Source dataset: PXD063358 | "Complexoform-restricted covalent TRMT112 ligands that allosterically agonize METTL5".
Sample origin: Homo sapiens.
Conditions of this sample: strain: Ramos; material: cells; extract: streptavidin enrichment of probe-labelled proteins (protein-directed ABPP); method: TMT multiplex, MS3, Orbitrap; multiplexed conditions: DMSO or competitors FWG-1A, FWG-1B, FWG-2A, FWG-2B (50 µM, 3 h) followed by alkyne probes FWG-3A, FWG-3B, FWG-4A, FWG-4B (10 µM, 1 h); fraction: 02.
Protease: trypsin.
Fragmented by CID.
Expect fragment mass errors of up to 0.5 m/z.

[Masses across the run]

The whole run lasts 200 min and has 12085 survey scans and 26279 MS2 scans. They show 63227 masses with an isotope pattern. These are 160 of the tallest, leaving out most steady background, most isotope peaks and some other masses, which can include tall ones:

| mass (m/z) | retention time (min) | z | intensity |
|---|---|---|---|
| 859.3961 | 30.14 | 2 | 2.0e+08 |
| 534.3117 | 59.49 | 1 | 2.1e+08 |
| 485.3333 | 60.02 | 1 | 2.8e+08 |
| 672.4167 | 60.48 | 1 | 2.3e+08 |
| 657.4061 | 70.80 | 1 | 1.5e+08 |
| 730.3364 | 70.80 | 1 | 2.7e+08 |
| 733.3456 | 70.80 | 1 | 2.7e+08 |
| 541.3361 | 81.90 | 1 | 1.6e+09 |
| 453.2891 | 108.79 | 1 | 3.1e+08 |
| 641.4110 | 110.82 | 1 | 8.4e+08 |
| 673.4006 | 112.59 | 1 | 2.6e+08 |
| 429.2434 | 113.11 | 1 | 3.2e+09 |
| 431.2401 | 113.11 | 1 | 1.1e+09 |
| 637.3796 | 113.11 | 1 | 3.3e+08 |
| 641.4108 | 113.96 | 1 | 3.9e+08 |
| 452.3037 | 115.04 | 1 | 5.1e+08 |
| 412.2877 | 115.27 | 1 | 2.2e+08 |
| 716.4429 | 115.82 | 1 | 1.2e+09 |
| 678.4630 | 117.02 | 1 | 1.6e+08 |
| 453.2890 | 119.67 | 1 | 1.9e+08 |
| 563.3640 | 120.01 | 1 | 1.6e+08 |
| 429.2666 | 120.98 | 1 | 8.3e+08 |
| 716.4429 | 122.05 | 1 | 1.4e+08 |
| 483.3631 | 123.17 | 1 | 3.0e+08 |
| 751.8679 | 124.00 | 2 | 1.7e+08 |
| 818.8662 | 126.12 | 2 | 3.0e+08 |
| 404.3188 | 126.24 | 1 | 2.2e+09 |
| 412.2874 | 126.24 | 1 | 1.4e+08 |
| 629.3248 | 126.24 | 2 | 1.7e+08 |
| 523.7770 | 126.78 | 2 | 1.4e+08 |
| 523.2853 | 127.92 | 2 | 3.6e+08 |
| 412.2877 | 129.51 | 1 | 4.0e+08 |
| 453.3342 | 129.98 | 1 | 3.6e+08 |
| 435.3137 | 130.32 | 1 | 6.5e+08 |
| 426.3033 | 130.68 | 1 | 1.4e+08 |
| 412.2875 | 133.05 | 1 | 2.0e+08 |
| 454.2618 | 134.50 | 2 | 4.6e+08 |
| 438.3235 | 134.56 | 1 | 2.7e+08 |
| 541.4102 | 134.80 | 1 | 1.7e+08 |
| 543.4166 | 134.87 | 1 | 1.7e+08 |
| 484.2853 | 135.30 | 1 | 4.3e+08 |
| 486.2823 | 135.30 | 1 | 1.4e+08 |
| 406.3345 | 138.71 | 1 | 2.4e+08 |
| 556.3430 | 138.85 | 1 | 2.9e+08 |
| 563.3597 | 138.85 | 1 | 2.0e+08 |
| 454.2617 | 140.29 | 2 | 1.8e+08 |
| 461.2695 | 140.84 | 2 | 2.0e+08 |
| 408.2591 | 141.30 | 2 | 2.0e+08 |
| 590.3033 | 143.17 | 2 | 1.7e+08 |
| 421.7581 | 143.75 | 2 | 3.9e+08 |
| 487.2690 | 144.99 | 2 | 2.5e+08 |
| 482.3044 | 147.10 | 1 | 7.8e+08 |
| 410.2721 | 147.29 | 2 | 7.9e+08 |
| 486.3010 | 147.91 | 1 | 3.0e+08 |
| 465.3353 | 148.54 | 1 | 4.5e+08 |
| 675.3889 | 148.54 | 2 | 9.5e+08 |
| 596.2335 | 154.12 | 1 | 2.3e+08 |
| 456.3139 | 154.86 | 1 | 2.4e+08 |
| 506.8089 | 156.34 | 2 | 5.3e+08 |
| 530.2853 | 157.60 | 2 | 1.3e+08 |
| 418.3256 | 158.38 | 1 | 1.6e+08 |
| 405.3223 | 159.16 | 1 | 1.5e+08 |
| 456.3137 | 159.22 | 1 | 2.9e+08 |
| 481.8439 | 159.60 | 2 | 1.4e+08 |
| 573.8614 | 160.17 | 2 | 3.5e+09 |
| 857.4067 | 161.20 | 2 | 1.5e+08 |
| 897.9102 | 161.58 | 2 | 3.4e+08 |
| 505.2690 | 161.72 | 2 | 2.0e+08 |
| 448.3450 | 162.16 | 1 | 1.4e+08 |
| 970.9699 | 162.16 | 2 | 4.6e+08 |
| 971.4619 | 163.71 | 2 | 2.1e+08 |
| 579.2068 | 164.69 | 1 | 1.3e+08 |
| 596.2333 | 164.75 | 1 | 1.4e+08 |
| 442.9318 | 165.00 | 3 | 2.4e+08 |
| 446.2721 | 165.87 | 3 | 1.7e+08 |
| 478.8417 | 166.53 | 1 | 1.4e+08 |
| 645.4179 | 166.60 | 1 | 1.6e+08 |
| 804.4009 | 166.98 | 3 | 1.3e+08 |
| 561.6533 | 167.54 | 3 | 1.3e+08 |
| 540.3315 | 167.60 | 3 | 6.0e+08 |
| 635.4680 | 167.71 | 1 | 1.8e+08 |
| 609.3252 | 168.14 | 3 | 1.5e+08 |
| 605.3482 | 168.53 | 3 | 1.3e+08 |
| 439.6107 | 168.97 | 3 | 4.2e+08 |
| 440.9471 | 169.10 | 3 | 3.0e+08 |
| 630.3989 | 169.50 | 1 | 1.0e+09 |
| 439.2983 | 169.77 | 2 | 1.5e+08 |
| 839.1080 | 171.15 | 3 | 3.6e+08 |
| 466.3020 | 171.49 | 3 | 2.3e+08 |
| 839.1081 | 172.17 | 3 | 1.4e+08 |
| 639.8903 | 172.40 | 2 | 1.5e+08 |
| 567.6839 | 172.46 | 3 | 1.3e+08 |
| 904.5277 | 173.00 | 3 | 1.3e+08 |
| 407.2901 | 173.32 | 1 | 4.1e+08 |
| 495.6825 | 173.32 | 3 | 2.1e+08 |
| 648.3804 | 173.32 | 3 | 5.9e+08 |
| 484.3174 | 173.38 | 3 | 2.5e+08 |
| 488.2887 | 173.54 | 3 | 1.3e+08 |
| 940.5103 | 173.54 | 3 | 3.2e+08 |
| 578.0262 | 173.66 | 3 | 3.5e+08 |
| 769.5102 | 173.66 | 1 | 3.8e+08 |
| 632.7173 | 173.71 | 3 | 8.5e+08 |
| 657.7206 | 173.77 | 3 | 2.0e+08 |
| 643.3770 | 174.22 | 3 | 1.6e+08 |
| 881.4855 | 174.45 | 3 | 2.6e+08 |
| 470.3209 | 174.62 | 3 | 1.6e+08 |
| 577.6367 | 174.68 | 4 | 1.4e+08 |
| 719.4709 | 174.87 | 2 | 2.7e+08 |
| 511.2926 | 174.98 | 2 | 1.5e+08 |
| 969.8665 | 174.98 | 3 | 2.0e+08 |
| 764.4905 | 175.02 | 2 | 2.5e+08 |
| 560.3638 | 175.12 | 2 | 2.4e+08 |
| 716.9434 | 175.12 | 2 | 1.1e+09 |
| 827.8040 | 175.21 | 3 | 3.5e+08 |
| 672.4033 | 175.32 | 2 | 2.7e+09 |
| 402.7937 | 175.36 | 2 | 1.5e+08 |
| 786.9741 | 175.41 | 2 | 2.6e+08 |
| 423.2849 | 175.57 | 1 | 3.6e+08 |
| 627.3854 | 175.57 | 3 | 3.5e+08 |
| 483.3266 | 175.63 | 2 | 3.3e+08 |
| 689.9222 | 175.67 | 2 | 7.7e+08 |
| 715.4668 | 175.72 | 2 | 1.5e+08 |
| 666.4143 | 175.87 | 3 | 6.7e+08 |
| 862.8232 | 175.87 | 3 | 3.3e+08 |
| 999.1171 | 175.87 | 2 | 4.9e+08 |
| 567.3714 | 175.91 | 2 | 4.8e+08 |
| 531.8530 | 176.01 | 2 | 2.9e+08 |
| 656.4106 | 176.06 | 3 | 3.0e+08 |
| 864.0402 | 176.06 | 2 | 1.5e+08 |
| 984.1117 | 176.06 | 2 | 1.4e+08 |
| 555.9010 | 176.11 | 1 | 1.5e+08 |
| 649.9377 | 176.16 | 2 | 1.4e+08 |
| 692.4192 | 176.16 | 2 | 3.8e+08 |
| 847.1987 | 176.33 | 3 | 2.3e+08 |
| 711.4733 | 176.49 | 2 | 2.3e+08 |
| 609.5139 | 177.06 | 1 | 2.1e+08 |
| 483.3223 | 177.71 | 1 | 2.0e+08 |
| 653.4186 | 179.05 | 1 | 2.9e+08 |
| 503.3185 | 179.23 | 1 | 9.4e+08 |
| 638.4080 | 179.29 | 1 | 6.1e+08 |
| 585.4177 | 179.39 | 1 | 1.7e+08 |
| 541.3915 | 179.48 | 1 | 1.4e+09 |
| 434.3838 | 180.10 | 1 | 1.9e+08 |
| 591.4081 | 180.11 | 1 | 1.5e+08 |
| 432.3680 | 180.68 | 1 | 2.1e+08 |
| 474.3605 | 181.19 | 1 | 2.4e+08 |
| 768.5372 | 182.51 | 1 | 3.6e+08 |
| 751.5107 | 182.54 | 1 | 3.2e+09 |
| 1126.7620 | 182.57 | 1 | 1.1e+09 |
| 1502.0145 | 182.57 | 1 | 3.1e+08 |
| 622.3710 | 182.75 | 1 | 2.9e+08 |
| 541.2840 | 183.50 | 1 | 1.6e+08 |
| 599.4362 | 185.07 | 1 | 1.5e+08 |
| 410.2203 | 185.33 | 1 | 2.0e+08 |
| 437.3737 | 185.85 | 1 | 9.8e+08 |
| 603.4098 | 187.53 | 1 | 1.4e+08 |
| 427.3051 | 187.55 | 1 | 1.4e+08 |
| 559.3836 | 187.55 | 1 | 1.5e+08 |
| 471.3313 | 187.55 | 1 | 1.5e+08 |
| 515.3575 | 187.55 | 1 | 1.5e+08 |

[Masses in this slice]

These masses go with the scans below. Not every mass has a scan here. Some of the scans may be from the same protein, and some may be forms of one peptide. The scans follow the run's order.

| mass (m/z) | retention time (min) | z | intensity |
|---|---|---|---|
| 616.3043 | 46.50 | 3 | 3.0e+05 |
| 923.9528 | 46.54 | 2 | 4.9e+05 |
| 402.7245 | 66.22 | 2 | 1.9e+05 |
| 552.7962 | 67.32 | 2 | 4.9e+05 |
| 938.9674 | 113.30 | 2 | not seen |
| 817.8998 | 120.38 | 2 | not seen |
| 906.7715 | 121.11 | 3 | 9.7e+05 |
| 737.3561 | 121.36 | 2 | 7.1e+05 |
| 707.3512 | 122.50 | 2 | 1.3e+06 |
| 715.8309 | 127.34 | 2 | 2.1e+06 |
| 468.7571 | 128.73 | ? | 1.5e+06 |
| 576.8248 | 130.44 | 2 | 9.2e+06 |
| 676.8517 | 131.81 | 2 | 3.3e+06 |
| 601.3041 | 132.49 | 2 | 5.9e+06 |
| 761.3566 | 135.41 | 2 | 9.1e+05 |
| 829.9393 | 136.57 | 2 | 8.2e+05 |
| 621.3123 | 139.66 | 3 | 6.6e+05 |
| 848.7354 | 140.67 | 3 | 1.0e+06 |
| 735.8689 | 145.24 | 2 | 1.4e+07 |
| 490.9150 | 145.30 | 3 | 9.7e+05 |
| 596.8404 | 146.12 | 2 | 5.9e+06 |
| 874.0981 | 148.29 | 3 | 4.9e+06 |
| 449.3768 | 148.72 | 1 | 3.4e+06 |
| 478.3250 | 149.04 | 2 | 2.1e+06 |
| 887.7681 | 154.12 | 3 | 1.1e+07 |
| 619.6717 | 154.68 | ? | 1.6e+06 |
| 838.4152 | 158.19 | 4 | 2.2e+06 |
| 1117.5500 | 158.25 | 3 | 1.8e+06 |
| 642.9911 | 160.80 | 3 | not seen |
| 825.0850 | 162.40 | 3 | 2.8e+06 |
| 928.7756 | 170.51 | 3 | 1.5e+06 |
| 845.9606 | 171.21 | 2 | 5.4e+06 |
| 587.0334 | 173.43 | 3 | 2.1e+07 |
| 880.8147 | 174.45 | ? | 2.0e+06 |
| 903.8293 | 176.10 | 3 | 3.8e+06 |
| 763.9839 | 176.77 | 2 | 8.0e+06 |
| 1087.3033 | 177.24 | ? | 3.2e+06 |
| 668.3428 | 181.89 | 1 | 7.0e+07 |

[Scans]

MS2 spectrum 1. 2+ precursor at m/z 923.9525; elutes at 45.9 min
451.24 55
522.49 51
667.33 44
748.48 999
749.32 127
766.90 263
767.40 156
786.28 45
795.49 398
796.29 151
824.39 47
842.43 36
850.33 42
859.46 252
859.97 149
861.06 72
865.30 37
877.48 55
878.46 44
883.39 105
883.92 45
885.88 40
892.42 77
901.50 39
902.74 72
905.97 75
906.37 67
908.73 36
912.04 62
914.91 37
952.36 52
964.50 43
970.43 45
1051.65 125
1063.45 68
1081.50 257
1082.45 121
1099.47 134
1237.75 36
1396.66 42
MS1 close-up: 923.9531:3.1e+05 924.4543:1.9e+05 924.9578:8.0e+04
Best match: [Acetyl]-SQGPPTGESSEPEAK[TMTpro], 99%
Ions assigned: 451.24 (y(1)); 522.49 (y(2)); 667.33 (b(7)); 748.48 (y(4)); 749.32 (y(4)+i); 766.90 (y(12)^2); 795.49 (y(13)^2); 859.46 (y(5)-18 or y(14)^2); 865.30 (b(9)-18); 877.48 (y(5)); 883.39 (b(9)); 914.91 (precursor-18^2); 952.36 (b(10)-18); 964.50 (y(6)); 970.43 (b(10)); 1051.65 (y(7)); 1081.50 (b(11)-18); 1099.47 (b(11)); 1237.75 (y(9)); 1396.66 (b(14))

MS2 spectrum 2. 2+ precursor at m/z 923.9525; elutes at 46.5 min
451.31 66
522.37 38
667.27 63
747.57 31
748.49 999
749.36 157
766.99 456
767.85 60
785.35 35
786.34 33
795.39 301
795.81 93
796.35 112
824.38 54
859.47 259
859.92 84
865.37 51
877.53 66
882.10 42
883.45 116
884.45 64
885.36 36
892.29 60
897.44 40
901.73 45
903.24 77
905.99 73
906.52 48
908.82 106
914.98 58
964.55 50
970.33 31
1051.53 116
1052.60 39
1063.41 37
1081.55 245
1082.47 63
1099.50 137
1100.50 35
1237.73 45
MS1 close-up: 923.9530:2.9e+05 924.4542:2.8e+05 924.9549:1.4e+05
The same precursor as scan 1. Shared peaks include that scan's y(2), y(4), y(5), y(6), y(7), y(9), y(12)^2 and y(13)^2.
Best match: [Acetyl]-SQGPPTGESSEPEAK[TMTpro], 99%
Ions assigned: 451.31 (y(1)); 522.37 (y(2)); 667.27 (b(7)); 748.49 (y(4)); 749.36 (y(4)+i); 766.99 (y(12)^2); 795.39 (y(13)^2); 859.92 (y(14)^2); 865.37 (b(9)-18); 877.53 (y(5)); 883.45 (b(9)); 884.45 (b(9)+i); 914.98 (precursor-18^2); 964.55 (y(6)); 970.33 (b(10)); 1051.53 (y(7)); 1052.60 (y(7)+i); 1081.55 (b(11)-18); 1099.50 (b(11)); 1100.50 (b(11)+i); 1237.73 (y(9))

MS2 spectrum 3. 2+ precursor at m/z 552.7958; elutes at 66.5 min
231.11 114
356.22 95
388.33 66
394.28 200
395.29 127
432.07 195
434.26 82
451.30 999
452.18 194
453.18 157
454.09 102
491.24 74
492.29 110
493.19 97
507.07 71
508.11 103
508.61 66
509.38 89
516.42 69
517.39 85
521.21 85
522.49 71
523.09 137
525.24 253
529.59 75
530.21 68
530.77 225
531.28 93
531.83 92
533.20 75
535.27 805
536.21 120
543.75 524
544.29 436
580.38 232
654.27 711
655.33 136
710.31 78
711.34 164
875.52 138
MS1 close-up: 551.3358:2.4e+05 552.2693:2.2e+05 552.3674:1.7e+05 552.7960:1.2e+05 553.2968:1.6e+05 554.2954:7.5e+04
Best match: [Acetyl]-QPEGAEK[TMTpro], 30%
Ions assigned: 434.26 (y(1)-17); 451.30 (y(1)); 452.18 (y(1)+i); 508.11 (b(5)-17); 525.24 (b(5)); 543.75 (precursor-18^2); 580.38 (y(2)); 654.27 (b(6)); 655.33 (b(6)+i)

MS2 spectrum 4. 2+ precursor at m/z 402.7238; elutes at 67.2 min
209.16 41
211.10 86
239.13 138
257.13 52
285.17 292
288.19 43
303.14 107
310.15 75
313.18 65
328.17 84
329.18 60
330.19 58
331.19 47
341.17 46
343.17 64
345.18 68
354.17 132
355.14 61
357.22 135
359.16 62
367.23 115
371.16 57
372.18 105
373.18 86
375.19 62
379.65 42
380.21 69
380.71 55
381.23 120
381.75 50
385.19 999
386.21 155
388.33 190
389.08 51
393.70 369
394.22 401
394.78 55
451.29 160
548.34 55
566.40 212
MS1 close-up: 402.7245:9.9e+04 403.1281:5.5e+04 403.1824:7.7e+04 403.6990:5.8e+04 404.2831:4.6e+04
Best match: unidentified

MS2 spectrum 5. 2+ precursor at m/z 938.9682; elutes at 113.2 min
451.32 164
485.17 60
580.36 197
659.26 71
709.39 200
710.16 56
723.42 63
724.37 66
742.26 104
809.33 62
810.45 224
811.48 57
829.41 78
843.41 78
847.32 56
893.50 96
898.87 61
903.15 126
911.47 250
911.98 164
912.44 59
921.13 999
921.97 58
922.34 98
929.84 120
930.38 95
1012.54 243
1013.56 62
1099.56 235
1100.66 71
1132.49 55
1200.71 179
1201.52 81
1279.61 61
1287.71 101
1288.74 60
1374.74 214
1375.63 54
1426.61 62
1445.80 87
Best match: TSTAAASSTSTTTEEK[TMTpro], 99%
Ions assigned: 451.32 (y(1)); 485.17 (b(6)-18); 580.36 (y(2)); 659.26 (b(8)-18); 709.39 (y(3)); 723.42 (y(11)^2); 810.45 (y(4)); 811.48 (y(4)+i); 847.32 (b(10)-18); 893.50 (y(5)-18); 911.47 (y(5)); 929.84 (precursor-18^2); 1012.54 (y(6)); 1013.56 (y(6)+i); 1099.56 (y(7)); 1100.66 (y(7)+i); 1200.71 (y(8)); 1201.52 (y(8)+i); 1279.61 (b(14)-18); 1287.71 (y(9)); 1288.74 (y(9)+i); 1374.74 (y(10)); 1375.63 (y(10)+i); 1426.61 (b(15)); 1445.80 (y(11))

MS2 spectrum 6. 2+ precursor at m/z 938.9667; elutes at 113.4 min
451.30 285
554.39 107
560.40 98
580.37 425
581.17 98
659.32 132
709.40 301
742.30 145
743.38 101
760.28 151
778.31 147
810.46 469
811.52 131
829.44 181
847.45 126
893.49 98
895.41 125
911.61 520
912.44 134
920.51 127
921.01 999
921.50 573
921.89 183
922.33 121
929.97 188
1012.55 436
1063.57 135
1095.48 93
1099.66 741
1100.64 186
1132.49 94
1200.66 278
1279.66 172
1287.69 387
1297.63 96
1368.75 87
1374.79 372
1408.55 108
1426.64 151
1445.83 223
The same precursor as scan 5 and at about the same time. Shared peaks include scan 5's y(4), y(5), y(6), y(7), y(8), y(9), y(10) and y(11).
Best match: TSTAAASSTSTTTEEK[TMTpro], 99%
Ions assigned: 451.30 (y(1)); 580.37 (y(2)); 581.17 (y(2)+i); 659.32 (b(8)-18); 709.40 (y(3)); 760.28 (b(9)-18); 778.31 (b(9)); 810.46 (y(4)); 811.52 (y(4)+i); 847.45 (b(10)-18); 893.49 (y(5)-18); 911.61 (y(5)); 912.44 (y(5)+i); 929.97 (precursor-18^2); 1012.55 (y(6)); 1099.66 (y(7)); 1100.64 (y(7)+i); 1200.66 (y(8)); 1279.66 (b(14)-18); 1287.69 (y(9)); 1297.63 (b(14)); 1374.79 (y(10)); 1408.55 (b(15)-18); 1426.64 (b(15)); 1445.83 (y(11))

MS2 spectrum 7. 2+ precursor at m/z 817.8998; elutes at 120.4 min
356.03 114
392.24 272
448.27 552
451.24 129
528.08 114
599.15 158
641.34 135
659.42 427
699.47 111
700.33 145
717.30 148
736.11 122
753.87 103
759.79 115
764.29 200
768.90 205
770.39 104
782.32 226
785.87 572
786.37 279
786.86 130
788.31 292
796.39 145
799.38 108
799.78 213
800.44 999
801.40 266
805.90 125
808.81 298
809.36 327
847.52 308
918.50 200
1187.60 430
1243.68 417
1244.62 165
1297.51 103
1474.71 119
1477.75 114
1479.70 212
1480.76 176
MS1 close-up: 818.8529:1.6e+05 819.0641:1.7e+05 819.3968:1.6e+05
Best match: [TMTpro]-SPASAEAPGDSGER, 90%
Ions assigned: 392.24 (b(1)); 448.27 (y(4)); 700.33 (y(7)-17 or b(5)-18); 717.30 (y(7)); 770.39 (y(8)-18); 788.31 (y(8)); 809.36 (precursor-18^2); 847.52 (b(6)); 918.50 (b(7)); 1187.60 (b(10)); 1243.68 (y(13)); 1244.62 (y(13)+i)

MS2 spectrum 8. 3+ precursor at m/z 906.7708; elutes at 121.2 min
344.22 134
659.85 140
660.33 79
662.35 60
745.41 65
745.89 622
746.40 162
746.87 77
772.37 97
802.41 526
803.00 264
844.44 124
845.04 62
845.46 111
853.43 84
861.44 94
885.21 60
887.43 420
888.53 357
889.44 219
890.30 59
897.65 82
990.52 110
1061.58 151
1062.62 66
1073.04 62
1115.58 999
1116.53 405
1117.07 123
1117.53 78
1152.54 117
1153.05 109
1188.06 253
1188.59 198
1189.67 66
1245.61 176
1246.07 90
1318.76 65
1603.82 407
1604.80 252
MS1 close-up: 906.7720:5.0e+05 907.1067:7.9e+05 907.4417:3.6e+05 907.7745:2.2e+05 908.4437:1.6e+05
Best match: [TMTpro]-QASAAQEAQEDGLPDTSSAAAADPL, 90%
Ions assigned: 344.22 (y(3)); 659.85 (b(10)^2); 662.35 (b(4)); 745.89 (b(12)^2); 802.41 (y(9)); 844.44 (b(6)-17); 861.44 (b(6)); 990.52 (b(7)); 1061.58 (b(8)); 1062.62 (b(8)+i); 1115.58 (y(12)); 1116.53 (y(12)+i); 1117.07 (b(20)^2); 1152.54 (b(21)^2); 1188.06 (b(22)^2); 1189.67 (b(9)); 1245.61 (b(23)^2); 1318.76 (b(10)); 1603.82 (b(13)); 1604.80 (b(13)+i)

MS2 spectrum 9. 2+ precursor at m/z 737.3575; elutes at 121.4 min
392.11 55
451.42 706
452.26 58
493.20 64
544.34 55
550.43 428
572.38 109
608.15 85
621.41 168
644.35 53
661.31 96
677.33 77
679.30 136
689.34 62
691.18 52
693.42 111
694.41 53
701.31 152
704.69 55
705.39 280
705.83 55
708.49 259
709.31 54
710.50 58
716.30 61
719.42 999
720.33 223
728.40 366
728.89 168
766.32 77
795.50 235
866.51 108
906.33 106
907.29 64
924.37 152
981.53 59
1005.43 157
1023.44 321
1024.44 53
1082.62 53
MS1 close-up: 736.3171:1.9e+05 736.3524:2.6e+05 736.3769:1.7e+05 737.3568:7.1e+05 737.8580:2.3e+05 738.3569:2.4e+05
Best match: M[Oxidation]DETDASSAVK[TMTpro], 99%
Ions assigned: 392.11 (b(3)); 451.42 (y(1)); 452.26 (y(1)+i); 493.20 (b(4)); 550.43 (y(2)); 608.15 (b(5)); 621.41 (y(3)); 661.31 (b(6)-18); 679.30 (b(6)); 708.49 (y(4)); 709.31 (y(4)+i); 728.40 (precursor-18^2); 766.32 (b(7)); 795.50 (y(5)); 866.51 (y(6)); 906.33 (b(9)-18); 907.29 (b(9)-18+i); 924.37 (b(9)); 981.53 (y(7)); 1005.43 (b(10)-18); 1023.44 (b(10)); 1024.44 (b(10)+i); 1082.62 (y(8))

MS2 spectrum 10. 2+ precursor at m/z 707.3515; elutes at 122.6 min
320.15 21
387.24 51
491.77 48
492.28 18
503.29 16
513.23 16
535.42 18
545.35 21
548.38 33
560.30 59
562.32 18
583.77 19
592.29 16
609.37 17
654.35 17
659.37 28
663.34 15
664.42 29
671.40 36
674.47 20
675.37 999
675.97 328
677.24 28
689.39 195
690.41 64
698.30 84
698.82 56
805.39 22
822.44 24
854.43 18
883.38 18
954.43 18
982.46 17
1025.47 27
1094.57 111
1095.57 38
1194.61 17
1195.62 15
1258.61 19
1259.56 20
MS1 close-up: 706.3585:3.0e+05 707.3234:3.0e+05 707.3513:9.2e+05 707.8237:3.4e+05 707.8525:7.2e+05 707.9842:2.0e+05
Best match: [TMTpro]-QENEM[Oxidation]LSSR, 90%
Ions assigned: 545.35 (b(2)-17); 659.37 (b(3)-17); 675.97 (b(3)); 698.30 (precursor-18^2); 805.39 (b(4))

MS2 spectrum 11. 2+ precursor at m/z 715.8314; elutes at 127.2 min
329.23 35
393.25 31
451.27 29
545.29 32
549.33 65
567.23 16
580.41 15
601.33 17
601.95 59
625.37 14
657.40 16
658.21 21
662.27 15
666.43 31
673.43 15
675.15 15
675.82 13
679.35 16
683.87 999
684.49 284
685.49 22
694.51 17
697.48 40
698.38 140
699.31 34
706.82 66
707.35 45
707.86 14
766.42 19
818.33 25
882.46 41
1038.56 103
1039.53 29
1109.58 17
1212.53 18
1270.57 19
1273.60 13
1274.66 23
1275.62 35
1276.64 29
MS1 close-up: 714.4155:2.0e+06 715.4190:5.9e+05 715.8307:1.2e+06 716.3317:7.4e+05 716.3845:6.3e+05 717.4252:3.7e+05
Best match: [TMTpro]-EDIC[Carbamidomethyl]TDAM[Oxidation]R, 90%
Ions assigned: 393.25 (y(3)); 549.33 (b(2)); 706.82 (precursor-18^2); 882.46 (y(7)); 1038.56 (b(6)); 1039.53 (b(6)+i); 1109.58 (b(7))

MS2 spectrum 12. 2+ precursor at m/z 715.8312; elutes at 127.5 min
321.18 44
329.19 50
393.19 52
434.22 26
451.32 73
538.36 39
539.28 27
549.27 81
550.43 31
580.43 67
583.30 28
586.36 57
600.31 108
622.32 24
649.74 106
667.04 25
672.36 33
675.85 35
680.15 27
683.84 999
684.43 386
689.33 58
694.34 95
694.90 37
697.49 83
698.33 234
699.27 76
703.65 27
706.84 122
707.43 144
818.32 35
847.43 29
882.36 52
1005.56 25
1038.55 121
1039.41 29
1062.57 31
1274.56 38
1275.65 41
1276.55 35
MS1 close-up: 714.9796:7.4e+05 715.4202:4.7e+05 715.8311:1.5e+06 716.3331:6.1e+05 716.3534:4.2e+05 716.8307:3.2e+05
Same precursor as scan 11 and at about the same time. Recurring here: that scan's b(2), b(6), y(3) and y(7).
Best match: [TMTpro]-EDIC[Carbamidomethyl]TDAM[Oxidation]R, 90%
Ions assigned: 393.19 (y(3)); 434.22 (b(1)); 549.27 (b(2)); 550.43 (b(2)+i); 706.84 (precursor-18^2); 882.36 (y(7)); 1038.55 (b(6)); 1039.41 (b(6)+i)

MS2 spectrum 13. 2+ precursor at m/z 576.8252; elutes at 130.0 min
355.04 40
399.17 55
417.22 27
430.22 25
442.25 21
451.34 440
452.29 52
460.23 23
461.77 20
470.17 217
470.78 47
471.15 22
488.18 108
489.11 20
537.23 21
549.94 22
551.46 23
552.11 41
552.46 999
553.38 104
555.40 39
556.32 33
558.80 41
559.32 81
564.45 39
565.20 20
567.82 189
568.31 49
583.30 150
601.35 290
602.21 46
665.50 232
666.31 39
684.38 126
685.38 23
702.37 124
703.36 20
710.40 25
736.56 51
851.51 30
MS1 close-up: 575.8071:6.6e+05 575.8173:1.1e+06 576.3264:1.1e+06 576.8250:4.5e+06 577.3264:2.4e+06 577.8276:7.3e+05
Best match: ETADAITK[TMTpro], 99%
Ions assigned: 399.17 (b(4)-18); 417.22 (b(4)); 451.34 (y(1)); 452.29 (y(1)+i); 460.23 (a(5)); 470.17 (b(5)-18); 488.18 (b(5)); 489.11 (b(5)+i); 552.46 (y(2)); 553.38 (y(2)+i); 567.82 (precursor-18^2); 583.30 (b(6)-18); 601.35 (b(6)); 602.21 (b(6)+i); 665.50 (y(3)); 666.31 (y(3)+i); 684.38 (b(7)-18); 685.38 (b(7)-18+i); 702.37 (b(7)); 703.36 (b(7)+i); 736.56 (y(4)); 851.51 (y(5))

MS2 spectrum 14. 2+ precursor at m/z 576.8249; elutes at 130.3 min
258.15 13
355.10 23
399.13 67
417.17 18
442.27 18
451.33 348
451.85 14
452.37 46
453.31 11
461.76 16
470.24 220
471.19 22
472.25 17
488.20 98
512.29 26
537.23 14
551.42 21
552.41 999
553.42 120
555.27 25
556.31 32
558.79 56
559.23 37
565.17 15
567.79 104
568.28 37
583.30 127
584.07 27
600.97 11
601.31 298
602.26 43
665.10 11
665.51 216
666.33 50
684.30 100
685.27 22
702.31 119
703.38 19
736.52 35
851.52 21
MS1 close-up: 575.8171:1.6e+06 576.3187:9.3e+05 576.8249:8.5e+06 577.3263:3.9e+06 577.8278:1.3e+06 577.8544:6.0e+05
The same precursor as scan 13 and at about the same time. Recurring here: that scan's b(5), b(6), b(7), y(1), y(2), y(3), y(4) and y(5).
Best match: ETADAITK[TMTpro], 99%
Ions assigned: 399.13 (b(4)-18); 417.17 (b(4)); 451.33 (y(1)); 470.24 (b(5)-18); 471.19 (b(5)-18+i); 488.20 (b(5)); 512.29 (y(7)^2); 552.41 (y(2)); 553.42 (y(2)+i); 567.79 (precursor-18^2); 583.30 (b(6)-18); 601.31 (b(6)); 602.26 (b(6)+i); 665.51 (y(3)); 666.33 (y(3)+i); 684.30 (b(7)-18); 685.27 (b(7)-18+i); 702.31 (b(7)); 703.38 (b(7)+i); 736.52 (y(4)); 851.52 (y(5))

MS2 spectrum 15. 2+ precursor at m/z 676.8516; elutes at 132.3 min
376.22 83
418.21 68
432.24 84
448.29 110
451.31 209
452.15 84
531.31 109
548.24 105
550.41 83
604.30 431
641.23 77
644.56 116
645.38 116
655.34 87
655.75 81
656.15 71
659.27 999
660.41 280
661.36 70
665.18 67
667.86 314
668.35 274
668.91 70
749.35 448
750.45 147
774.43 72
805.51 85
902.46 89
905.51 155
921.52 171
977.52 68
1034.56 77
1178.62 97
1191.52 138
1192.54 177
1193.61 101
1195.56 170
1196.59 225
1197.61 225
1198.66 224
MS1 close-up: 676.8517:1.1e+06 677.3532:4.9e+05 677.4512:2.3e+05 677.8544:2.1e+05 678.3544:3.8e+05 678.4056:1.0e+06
Best match: [TMTpro]-ALDTSEQER, 95%
Ions assigned: 376.22 (b(1)); 432.24 (y(3)); 604.30 (b(3)); 667.86 (precursor-18^2); 749.35 (y(6)); 750.45 (y(6)+i); 774.43 (b(5)-18); 921.52 (b(6)); 977.52 (y(8)); 1178.62 (b(8))

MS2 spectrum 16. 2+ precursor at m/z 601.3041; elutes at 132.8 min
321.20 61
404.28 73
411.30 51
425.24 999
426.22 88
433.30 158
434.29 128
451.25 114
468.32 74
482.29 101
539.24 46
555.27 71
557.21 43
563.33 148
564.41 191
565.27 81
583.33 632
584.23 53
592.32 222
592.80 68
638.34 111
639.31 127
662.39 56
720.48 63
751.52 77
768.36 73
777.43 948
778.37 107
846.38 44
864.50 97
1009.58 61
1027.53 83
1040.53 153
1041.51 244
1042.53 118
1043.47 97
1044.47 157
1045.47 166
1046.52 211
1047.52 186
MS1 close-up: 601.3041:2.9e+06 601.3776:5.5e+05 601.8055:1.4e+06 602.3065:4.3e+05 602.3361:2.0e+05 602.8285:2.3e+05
Best match: [TMTpro]-EEVDSYR, 99%
Ions assigned: 321.20 (y(2)-17); 425.24 (y(3)); 426.22 (y(3)+i); 434.29 (b(1)); 563.33 (b(2)); 592.32 (precursor-18^2); 639.31 (y(5)); 662.39 (b(3)); 768.36 (y(6)); 777.43 (b(4)); 778.37 (b(4)+i); 846.38 (b(5)-18); 864.50 (b(5)); 1009.58 (b(6)-18); 1027.53 (b(6))

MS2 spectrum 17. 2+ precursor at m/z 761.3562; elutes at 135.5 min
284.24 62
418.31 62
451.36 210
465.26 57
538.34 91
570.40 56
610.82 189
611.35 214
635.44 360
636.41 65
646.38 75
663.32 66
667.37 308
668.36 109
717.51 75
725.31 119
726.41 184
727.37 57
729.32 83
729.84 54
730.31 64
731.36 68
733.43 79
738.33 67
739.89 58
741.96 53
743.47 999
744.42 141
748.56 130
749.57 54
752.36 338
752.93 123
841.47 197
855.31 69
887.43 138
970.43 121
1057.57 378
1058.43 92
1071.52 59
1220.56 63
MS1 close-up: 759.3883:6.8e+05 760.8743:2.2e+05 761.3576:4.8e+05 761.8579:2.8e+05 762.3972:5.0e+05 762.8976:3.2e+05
Best match: TSLYSEDDC[Carbamidomethyl]K[TMTpro], 99%
Ions assigned: 284.24 (b(3)-18); 451.36 (y(1)); 465.26 (b(4)); 610.82 (y(7)^2); 611.35 (y(2)); 663.32 (b(6)-18); 667.37 (y(8)^2); 726.41 (y(3)); 727.37 (y(3)+i); 752.36 (precursor-18^2); 841.47 (y(4)); 970.43 (y(5)); 1057.57 (y(6)); 1058.43 (y(6)+i); 1071.52 (b(9)); 1220.56 (y(7))

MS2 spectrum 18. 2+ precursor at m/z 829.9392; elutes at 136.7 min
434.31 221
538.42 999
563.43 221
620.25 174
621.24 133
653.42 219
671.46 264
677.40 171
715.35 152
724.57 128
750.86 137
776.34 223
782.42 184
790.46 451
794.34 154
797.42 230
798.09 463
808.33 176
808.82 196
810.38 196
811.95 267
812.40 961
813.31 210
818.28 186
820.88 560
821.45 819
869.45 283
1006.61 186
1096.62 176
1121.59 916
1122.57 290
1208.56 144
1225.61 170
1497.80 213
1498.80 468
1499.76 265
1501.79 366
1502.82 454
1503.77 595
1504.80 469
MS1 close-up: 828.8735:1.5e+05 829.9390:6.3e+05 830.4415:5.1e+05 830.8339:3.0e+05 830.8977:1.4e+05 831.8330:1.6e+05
Best match: [TMTpro]-EENLSEDSK[TMTpro], 99%
Ions assigned: 434.31 (b(1)); 538.42 (y(2)); 563.43 (b(2)); 653.42 (y(3)); 677.40 (b(3)); 782.42 (y(4)); 790.46 (b(4)); 820.88 (precursor-18^2); 869.45 (y(5)); 1006.61 (b(6)); 1096.62 (y(7)); 1121.59 (b(7)); 1122.57 (b(7)+i); 1208.56 (b(8)); 1225.61 (y(8))

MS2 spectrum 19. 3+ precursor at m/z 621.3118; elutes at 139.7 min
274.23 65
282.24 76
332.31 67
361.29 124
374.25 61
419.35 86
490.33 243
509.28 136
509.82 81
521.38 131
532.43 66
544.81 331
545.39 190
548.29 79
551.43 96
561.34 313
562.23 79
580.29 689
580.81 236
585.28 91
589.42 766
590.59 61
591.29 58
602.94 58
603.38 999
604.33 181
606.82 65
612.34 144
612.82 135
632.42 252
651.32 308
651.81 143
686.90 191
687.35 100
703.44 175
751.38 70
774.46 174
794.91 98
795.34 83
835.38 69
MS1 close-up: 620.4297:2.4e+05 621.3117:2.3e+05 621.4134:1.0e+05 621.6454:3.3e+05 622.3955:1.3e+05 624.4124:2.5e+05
Best match: [TMTpro]-QDPEQDAAAAAESVR, 99%
Ions assigned: 274.23 (y(2)); 361.29 (y(3)); 490.33 (y(4)); 544.81 (y(11)^2 or b(7)^2); 548.29 (b(2)); 561.34 (y(5)); 562.23 (y(5)+i); 580.29 (b(8)^2); 606.82 (b(9)-18^2); 632.42 (y(6)); 651.32 (b(10)^2); 686.90 (b(11)^2); 703.44 (y(7)); 751.38 (b(12)^2); 774.46 (b(4) or y(8)); 794.91 (b(13)^2); 835.38 (b(14)-18^2)

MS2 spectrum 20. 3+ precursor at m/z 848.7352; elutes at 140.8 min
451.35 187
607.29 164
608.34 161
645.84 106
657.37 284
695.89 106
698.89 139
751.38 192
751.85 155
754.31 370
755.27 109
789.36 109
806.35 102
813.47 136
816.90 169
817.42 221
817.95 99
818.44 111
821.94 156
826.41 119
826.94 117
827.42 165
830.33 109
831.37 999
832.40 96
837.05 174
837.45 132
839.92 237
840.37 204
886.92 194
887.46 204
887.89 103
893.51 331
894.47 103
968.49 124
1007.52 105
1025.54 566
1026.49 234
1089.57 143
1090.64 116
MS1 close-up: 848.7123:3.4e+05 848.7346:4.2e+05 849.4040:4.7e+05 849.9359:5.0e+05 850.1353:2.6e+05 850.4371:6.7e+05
Best match: [TMTpro]-ESSPTSPVAETEGTIM[Oxidation]EESSR, 90%
Ions assigned: 607.29 (y(5)); 695.89 (b(11)^2); 751.38 (b(12)-18^2); 754.31 (y(6)); 755.27 (y(6)+i); 806.35 (b(5)); 826.41 (y(15)^2); 886.92 (b(15)-18^2); 893.51 (b(6)); 894.47 (b(6)+i); 968.49 (y(8)); 1025.54 (y(9)); 1026.49 (y(9)+i); 1089.57 (b(8)); 1090.64 (b(8)+i)

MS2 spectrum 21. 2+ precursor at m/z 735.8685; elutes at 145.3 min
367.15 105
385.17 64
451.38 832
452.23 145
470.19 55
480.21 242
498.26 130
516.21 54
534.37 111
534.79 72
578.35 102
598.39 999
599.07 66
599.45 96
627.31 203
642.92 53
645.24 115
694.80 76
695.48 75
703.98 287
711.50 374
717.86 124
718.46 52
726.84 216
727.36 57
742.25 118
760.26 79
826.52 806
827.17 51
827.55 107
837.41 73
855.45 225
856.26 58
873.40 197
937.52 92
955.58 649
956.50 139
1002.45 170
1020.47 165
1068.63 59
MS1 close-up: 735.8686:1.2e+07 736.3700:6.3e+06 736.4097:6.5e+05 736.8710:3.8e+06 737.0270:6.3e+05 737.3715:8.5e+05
Best match: EGESLEDLM[Oxidation]K[TMTpro], 99%
Ions assigned: 385.17 (b(4)-18); 451.38 (y(1)); 452.23 (y(1)+i); 498.26 (b(5)-18); 516.21 (b(5)); 534.79 (y(6)^2); 578.35 (y(7)^2); 598.39 (y(2)); 627.31 (b(6)-18); 642.92 (y(8)^2); 645.24 (b(6)); 711.50 (y(3)); 726.84 (precursor-18^2); 742.25 (b(7)-18); 760.26 (b(7)); 826.52 (y(4)); 855.45 (b(8)-18); 856.26 (b(8)-18+i); 873.40 (b(8)); 937.52 (y(5)-18); 955.58 (y(5)); 956.50 (y(5)+i); 1002.45 (b(9)-18); 1020.47 (b(9)); 1068.63 (y(6))

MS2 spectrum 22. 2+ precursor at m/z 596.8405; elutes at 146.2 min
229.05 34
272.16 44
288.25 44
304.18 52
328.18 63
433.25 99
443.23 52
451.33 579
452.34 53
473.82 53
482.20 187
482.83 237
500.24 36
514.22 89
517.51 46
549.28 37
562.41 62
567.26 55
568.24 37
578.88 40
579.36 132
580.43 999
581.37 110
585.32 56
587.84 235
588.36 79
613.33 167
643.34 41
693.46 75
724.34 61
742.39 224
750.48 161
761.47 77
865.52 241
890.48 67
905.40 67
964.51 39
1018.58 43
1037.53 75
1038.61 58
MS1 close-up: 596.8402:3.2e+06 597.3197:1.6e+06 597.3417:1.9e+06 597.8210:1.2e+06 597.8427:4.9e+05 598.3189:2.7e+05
Best match: EVVDGLEK[TMTpro], 99%
Ions assigned: 229.05 (b(2)); 328.18 (b(3)); 433.25 (y(5)^2 or y(1)-18); 443.23 (b(4)); 451.33 (y(1)); 452.34 (y(1)+i); 482.20 (b(5)-18); 482.83 (y(6)^2); 500.24 (b(5)); 562.41 (y(2)-18); 580.43 (y(2)); 581.37 (y(2)+i); 585.32 (a(6)); 587.84 (precursor-18^2); 613.33 (b(6)); 693.46 (y(3)); 724.34 (b(7)-18); 742.39 (b(7)); 750.48 (y(4)); 865.52 (y(5)); 964.51 (y(6))

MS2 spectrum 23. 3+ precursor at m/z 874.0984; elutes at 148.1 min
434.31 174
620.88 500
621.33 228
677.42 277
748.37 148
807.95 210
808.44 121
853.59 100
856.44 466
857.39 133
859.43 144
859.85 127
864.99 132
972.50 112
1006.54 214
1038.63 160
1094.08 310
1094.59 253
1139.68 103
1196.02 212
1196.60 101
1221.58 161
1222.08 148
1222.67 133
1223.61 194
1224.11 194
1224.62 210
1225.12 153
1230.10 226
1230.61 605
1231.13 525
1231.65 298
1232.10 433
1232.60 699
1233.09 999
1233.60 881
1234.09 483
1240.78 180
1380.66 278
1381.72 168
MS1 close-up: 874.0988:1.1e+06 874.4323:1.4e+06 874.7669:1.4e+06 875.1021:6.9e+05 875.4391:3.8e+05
Best match: [TMTpro]-EGGEAEESATDTTSETNK[TMTpro]R, 90%
Ions assigned: 434.31 (b(1)); 620.88 (y(8)^2); 677.42 (b(4)); 748.37 (b(5)); 807.95 (y(12)^2); 859.43 (b(6)-18); 972.50 (y(15)^2); 1006.54 (b(7)); 1038.63 (y(6)); 1094.08 (y(18)^2); 1139.68 (y(7)); 1223.61 (b(18)^2); 1240.78 (y(8)); 1380.66 (b(11)); 1381.72 (b(11)+i)

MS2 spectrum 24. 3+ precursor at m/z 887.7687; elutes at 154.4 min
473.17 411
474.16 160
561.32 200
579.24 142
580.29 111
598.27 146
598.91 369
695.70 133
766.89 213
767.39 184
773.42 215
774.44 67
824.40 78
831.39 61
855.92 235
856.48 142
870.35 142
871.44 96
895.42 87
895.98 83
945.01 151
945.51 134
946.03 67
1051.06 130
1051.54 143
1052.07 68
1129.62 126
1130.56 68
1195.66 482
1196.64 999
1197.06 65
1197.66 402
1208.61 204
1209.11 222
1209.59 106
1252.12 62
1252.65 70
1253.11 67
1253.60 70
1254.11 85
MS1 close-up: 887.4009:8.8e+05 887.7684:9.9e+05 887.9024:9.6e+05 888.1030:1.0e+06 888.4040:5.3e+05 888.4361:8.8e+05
Best match: [TMTpro]-SGERPVTAGEEDEQVPDSIDAR, 90%
Ions assigned: 561.32 (y(5)); 695.70 (y(19)^3); 766.89 (b(12)^2); 773.42 (y(7)); 774.44 (y(7)+i); 895.42 (b(14)^2); 945.01 (b(15)^2); 1051.06 (b(17)^2); 1129.62 (y(10)); 1130.56 (y(10)+i); 1208.61 (b(20)^2)

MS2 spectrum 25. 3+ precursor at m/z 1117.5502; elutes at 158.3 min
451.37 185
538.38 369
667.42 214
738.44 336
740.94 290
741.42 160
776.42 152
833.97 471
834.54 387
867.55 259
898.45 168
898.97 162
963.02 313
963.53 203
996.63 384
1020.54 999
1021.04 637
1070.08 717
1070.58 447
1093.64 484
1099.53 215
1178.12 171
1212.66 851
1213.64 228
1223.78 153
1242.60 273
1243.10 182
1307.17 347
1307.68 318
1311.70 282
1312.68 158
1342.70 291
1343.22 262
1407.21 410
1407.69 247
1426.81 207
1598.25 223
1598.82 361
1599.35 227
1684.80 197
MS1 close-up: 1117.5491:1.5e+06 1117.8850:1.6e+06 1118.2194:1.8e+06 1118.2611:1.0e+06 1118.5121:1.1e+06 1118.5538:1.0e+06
Best match: [TMTpro]-K[TMTpro]VEEEQEADEEDVSEEEAESK[TMTpro], 99%
Ions assigned: 451.37 (y(1)); 538.38 (y(2)); 667.42 (y(3)); 738.44 (y(4)); 740.94 (b(7)^2); 776.42 (b(8)^2); 833.97 (b(9)^2); 867.55 (y(5)); 898.45 (b(10)^2); 963.02 (b(11)^2); 996.63 (y(6)); 1020.54 (b(12)^2); 1070.08 (b(13)^2); 1178.12 (b(15)^2); 1212.66 (y(8)); 1213.64 (y(8)+i); 1223.78 (b(5)); 1242.60 (b(16)^2); 1307.17 (b(17)^2); 1311.70 (y(9)); 1312.68 (y(9)+i); 1342.70 (b(18)^2); 1407.21 (b(19)^2); 1426.81 (y(10)); 1684.80 (y(12))

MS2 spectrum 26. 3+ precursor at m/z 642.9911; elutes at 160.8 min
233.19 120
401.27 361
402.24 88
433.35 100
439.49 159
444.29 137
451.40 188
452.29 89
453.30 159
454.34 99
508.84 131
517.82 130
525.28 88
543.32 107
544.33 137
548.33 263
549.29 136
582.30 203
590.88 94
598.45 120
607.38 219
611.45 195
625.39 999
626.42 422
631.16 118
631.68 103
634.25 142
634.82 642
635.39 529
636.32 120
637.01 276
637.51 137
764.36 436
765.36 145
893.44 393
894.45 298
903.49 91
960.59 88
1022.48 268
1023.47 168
Best match: K[TMTpro]TEELEEESFPER, 75%; alternatively [TMTpro]-KTEELEEESFPER, 20%
Same sequence; the site is what is uncertain.
Ions assigned, assuming the first: 401.27 (y(3)); 402.24 (y(3)+i); 453.30 (b(5)^2); 508.84 (b(6)-18^2); 517.82 (b(6)^2); 548.33 (y(4)); 582.30 (b(7)^2); 635.39 (y(5)); 636.32 (y(5)+i); 637.01 (precursor-18^3); 764.36 (y(6)); 765.36 (y(6)+i); 893.44 (y(7)); 1022.48 (y(8)); 1023.47 (y(8)+i)

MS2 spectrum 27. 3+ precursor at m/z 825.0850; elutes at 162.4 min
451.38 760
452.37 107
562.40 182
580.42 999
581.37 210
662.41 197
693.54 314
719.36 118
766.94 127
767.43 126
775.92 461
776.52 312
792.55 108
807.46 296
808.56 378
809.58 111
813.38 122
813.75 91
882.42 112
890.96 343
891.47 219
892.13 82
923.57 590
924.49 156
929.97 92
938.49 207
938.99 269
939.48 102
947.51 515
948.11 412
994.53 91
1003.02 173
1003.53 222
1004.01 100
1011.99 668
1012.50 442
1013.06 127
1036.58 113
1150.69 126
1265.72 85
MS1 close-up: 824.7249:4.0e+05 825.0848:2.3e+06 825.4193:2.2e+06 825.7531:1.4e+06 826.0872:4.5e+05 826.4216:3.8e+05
Best match: K[TMTpro]ETESEAEDNLDDLEK[TMTpro], 75%; alternatively [TMTpro]-KETESEAEDNLDDLEK[TMTpro], 25%
Same sequence; the site is what is uncertain.
Ions assigned, assuming the first: 451.38 (y(1)); 452.37 (y(1)+i); 562.40 (b(2)); 580.42 (y(2)); 581.37 (y(2)+i); 662.41 (b(9)^2); 693.54 (y(3)); 719.36 (b(10)^2); 766.94 (b(11)-18^2); 775.92 (b(11)^2); 792.55 (b(4)); 808.56 (y(4)); 809.58 (y(4)+i); 890.96 (b(13)^2); 923.57 (y(5)); 924.49 (y(5)+i); 938.49 (b(14)-18^2); 947.51 (b(14)^2); 1003.02 (b(15)-18^2); 1011.99 (b(15)^2); 1036.58 (y(6)); 1150.69 (y(7)); 1265.72 (y(8))

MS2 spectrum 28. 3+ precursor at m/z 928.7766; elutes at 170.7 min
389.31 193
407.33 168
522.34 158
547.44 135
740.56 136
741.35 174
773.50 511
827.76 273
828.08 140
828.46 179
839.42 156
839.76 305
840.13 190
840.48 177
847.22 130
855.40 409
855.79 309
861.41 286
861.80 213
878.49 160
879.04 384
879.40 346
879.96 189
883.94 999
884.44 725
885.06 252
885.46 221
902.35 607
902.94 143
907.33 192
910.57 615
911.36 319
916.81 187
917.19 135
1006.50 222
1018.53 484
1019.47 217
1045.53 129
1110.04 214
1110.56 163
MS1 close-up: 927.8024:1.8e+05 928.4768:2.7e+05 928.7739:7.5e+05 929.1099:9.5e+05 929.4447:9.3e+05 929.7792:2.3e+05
Best match: [TMTpro]-LEPEPHEEDRTEPPEEFDTAL, 90%
Ions assigned: 547.44 (b(2)); 740.56 (b(16)^3); 773.50 (b(4)); 883.94 (b(12)^2); 1006.50 (y(17)^2); 1018.53 (y(9)); 1019.47 (y(9)+i); 1045.53 (b(15)^2); 1110.04 (b(16)^2)

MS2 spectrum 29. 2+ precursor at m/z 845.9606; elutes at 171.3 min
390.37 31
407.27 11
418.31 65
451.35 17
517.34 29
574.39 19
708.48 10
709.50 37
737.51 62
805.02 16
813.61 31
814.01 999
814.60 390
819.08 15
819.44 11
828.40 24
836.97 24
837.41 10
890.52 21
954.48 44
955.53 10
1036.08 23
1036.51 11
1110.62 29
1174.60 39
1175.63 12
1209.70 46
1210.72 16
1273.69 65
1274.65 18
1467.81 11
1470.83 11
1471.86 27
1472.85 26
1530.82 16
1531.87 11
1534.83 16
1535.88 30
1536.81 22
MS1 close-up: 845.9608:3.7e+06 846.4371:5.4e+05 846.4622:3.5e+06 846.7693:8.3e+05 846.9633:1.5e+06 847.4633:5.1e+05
Best match: [TMTpro]-IVGYPTSFM[Oxidation]SLR, 90%
Ions assigned: 390.37 (a(1)); 418.31 (b(1)); 517.34 (b(2)); 574.39 (b(3)); 709.50 (a(4)); 737.51 (b(4)); 836.97 (precursor-18^2); 954.48 (y(8)); 955.53 (y(8)+i); 1174.60 (y(10)); 1175.63 (y(10)+i); 1273.69 (y(11)); 1274.65 (y(11)+i)

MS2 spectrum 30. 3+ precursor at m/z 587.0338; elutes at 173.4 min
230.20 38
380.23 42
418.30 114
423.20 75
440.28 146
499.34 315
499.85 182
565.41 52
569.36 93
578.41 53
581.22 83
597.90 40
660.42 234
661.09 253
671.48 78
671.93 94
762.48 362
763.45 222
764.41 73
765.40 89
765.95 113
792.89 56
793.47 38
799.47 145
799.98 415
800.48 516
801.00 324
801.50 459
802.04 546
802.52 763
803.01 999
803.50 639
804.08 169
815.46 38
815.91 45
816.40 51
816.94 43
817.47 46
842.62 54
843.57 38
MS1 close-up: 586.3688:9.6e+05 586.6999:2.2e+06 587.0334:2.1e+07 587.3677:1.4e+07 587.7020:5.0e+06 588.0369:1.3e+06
Best match: [TMTpro]-LFK[TMTpro]PPQPPAR, 90%
Ions assigned: 418.30 (b(1)); 423.20 (y(4)-17); 440.28 (y(4)); 499.34 (b(3)^2); 565.41 (b(2)); 581.22 (precursor-18^3); 597.90 (y(8)^2); 660.42 (b(6)^2); 671.48 (y(9)^2); 762.48 (y(7)); 763.45 (y(7)+i); 792.89 (b(9)^2)

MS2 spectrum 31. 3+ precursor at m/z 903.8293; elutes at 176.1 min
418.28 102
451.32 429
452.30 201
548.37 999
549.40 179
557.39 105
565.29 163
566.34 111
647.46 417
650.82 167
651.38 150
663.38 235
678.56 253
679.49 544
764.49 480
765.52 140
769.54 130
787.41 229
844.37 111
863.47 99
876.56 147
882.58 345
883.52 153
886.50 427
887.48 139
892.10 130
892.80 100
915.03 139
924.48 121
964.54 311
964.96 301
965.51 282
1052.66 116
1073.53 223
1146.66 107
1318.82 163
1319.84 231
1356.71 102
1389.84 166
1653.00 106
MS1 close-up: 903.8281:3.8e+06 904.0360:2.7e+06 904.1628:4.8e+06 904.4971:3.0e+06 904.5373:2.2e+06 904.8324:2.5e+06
Best match: [TMTpro]-LFLFSYATAAQNNTVTDPK[TMTpro], 99%
Ions assigned: 418.28 (b(1)); 451.32 (y(1)); 548.37 (y(2)); 549.40 (y(2)+i); 565.29 (b(2)); 650.82 (b(9)-18^2); 663.38 (y(3)); 678.56 (b(3)); 764.49 (y(4)); 765.52 (y(4)+i); 863.47 (y(5)); 915.03 (b(14)-18^2); 924.48 (b(14)^2); 964.54 (y(6)); 1073.53 (y(17)^2); 1146.66 (b(7) or y(18)^2); 1318.82 (b(9)); 1389.84 (b(10))

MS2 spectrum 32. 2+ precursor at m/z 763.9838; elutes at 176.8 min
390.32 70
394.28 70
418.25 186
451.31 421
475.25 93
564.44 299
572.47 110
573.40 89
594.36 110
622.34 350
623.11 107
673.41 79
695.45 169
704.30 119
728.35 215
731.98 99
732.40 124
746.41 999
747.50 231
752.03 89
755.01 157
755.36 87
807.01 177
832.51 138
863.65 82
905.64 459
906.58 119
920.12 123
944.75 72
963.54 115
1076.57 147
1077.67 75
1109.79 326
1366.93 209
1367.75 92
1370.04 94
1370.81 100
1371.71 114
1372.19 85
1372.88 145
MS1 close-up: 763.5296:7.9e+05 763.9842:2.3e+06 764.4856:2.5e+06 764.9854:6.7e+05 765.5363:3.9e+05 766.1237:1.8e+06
Best match: [TMTpro]-IGFPLMIK[TMTpro], 99%
Ions assigned: 390.32 (a(1)); 418.25 (b(1)); 451.31 (y(1)); 475.25 (b(2)); 564.44 (y(2)); 594.36 (a(3)); 622.34 (b(3)); 695.45 (y(3)); 755.01 (precursor-18^2); 832.51 (b(5)); 905.64 (y(5)); 906.58 (y(5)+i); 963.54 (b(6)); 1076.57 (b(7)); 1077.67 (b(7)+i); 1109.79 (y(7))

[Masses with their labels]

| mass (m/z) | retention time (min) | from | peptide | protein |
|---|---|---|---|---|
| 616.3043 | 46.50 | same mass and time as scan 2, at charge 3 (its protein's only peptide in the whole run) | [Acetyl]-SQGPPTGESSEPEAK[TMTpro] | SMG5 (rests on one peptide) |
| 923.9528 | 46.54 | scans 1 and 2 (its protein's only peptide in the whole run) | [Acetyl]-SQGPPTGESSEPEAK[TMTpro] | SMG5 (rests on one peptide) |
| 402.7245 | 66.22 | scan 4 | unassigned | - |
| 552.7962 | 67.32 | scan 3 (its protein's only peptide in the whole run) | [Acetyl]-QPEGAEK[TMTpro] (only a guess) | AQP9, if the peptide is right (rests on one peptide) |
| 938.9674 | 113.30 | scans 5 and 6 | TSTAAASSTSTTTEEK[TMTpro] | TMEM131L |
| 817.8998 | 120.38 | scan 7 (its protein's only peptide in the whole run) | [TMTpro]-SPASAEAPGDSGER | ZNF511 (rests on one peptide) |
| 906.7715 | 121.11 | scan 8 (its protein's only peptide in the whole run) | [TMTpro]-QASAAQEAQEDGLPDTSSAAAADPL | EHMT1 (rests on one peptide) |
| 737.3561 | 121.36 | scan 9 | M[Oxidation]DETDASSAVK[TMTpro] | TARDBP |
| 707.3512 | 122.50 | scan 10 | [TMTpro]-QENEM[Oxidation]LSSR | CKAP2 |
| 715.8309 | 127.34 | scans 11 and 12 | [TMTpro]-EDIC[Carbamidomethyl]TDAM[Oxidation]R | TMEM131L |
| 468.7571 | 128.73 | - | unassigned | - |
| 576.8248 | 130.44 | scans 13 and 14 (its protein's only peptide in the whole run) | ETADAITK[TMTpro] | REEP5 (rests on one peptide) |
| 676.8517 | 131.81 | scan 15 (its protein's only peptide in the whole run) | [TMTpro]-ALDTSEQER | RFWD3 (rests on one peptide) |
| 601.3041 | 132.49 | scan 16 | [TMTpro]-EEVDSYR | ACACB |
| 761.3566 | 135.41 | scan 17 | TSLYSEDDC[Carbamidomethyl]K[TMTpro] | ACACB |
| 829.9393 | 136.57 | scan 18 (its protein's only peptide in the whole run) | [TMTpro]-EENLSEDSK[TMTpro] | SCML2 (rests on one peptide) |
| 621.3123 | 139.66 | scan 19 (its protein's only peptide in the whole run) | [TMTpro]-QDPEQDAAAAAESVR | MAP3K21 (rests on one peptide) |
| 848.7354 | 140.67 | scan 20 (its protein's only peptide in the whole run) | [TMTpro]-ESSPTSPVAETEGTIM[Oxidation]EESSR | UBR2 (rests on one peptide) |
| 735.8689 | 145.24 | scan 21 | EGESLEDLM[Oxidation]K[TMTpro] | LCP1 |
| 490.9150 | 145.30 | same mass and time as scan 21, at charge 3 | EGESLEDLM[Oxidation]K[TMTpro] | LCP1 |
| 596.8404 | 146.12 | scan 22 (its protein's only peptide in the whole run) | EVVDGLEK[TMTpro] | COMT (rests on one peptide) |
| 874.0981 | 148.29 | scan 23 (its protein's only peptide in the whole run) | [TMTpro]-EGGEAEESATDTTSETNK[TMTpro]R | PAG1 (rests on one peptide) |
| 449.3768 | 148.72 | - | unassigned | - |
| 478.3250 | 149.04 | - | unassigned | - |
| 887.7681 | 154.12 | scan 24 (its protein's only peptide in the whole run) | [TMTpro]-SGERPVTAGEEDEQVPDSIDAR | CIAO2B (rests on one peptide) |
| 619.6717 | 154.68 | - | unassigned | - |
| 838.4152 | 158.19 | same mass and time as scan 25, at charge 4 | [TMTpro]-K[TMTpro]VEEEQEADEEDVSEEEAESK[TMTpro] | TMX1 |
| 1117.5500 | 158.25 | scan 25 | [TMTpro]-K[TMTpro]VEEEQEADEEDVSEEEAESK[TMTpro] | TMX1 |
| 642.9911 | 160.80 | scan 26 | K[TMTpro]TEELEEESFPER (site uncertain) | THRAP3 |
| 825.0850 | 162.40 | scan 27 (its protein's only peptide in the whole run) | K[TMTpro]ETESEAEDNLDDLEK[TMTpro] (site uncertain) | SRRM1 (rests on one peptide) |
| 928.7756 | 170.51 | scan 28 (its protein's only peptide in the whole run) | [TMTpro]-LEPEPHEEDRTEPPEEFDTAL | PHLPP2 (rests on one peptide) |
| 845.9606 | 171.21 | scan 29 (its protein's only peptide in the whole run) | [TMTpro]-IVGYPTSFM[Oxidation]SLR | PDSS2 (rests on one peptide) |
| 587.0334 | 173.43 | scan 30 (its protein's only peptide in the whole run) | [TMTpro]-LFK[TMTpro]PPQPPAR | EIF3H (rests on one peptide) |
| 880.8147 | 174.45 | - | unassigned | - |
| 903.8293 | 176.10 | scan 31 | [TMTpro]-LFLFSYATAAQNNTVTDPK[TMTpro] | MTMR12 |
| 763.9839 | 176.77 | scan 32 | [TMTpro]-IGFPLMIK[TMTpro] | ACACB |
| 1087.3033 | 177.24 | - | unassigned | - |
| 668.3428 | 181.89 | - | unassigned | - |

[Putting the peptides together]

- Scans 5, 6, 11 and 12: 2 peptides of Transmembrane protein 131-like (TMEM131L, A2VDJ0). These scans cover residues 989-1004 and 1018-1026 of its 1609 residues.
- Scans 16, 17 and 32: 3 peptides of Acetyl-CoA carboxylase 2 (ACACB, O00763). These scans cover residues 447-454, 872-878 and 1404-1413 of its 2458 residues.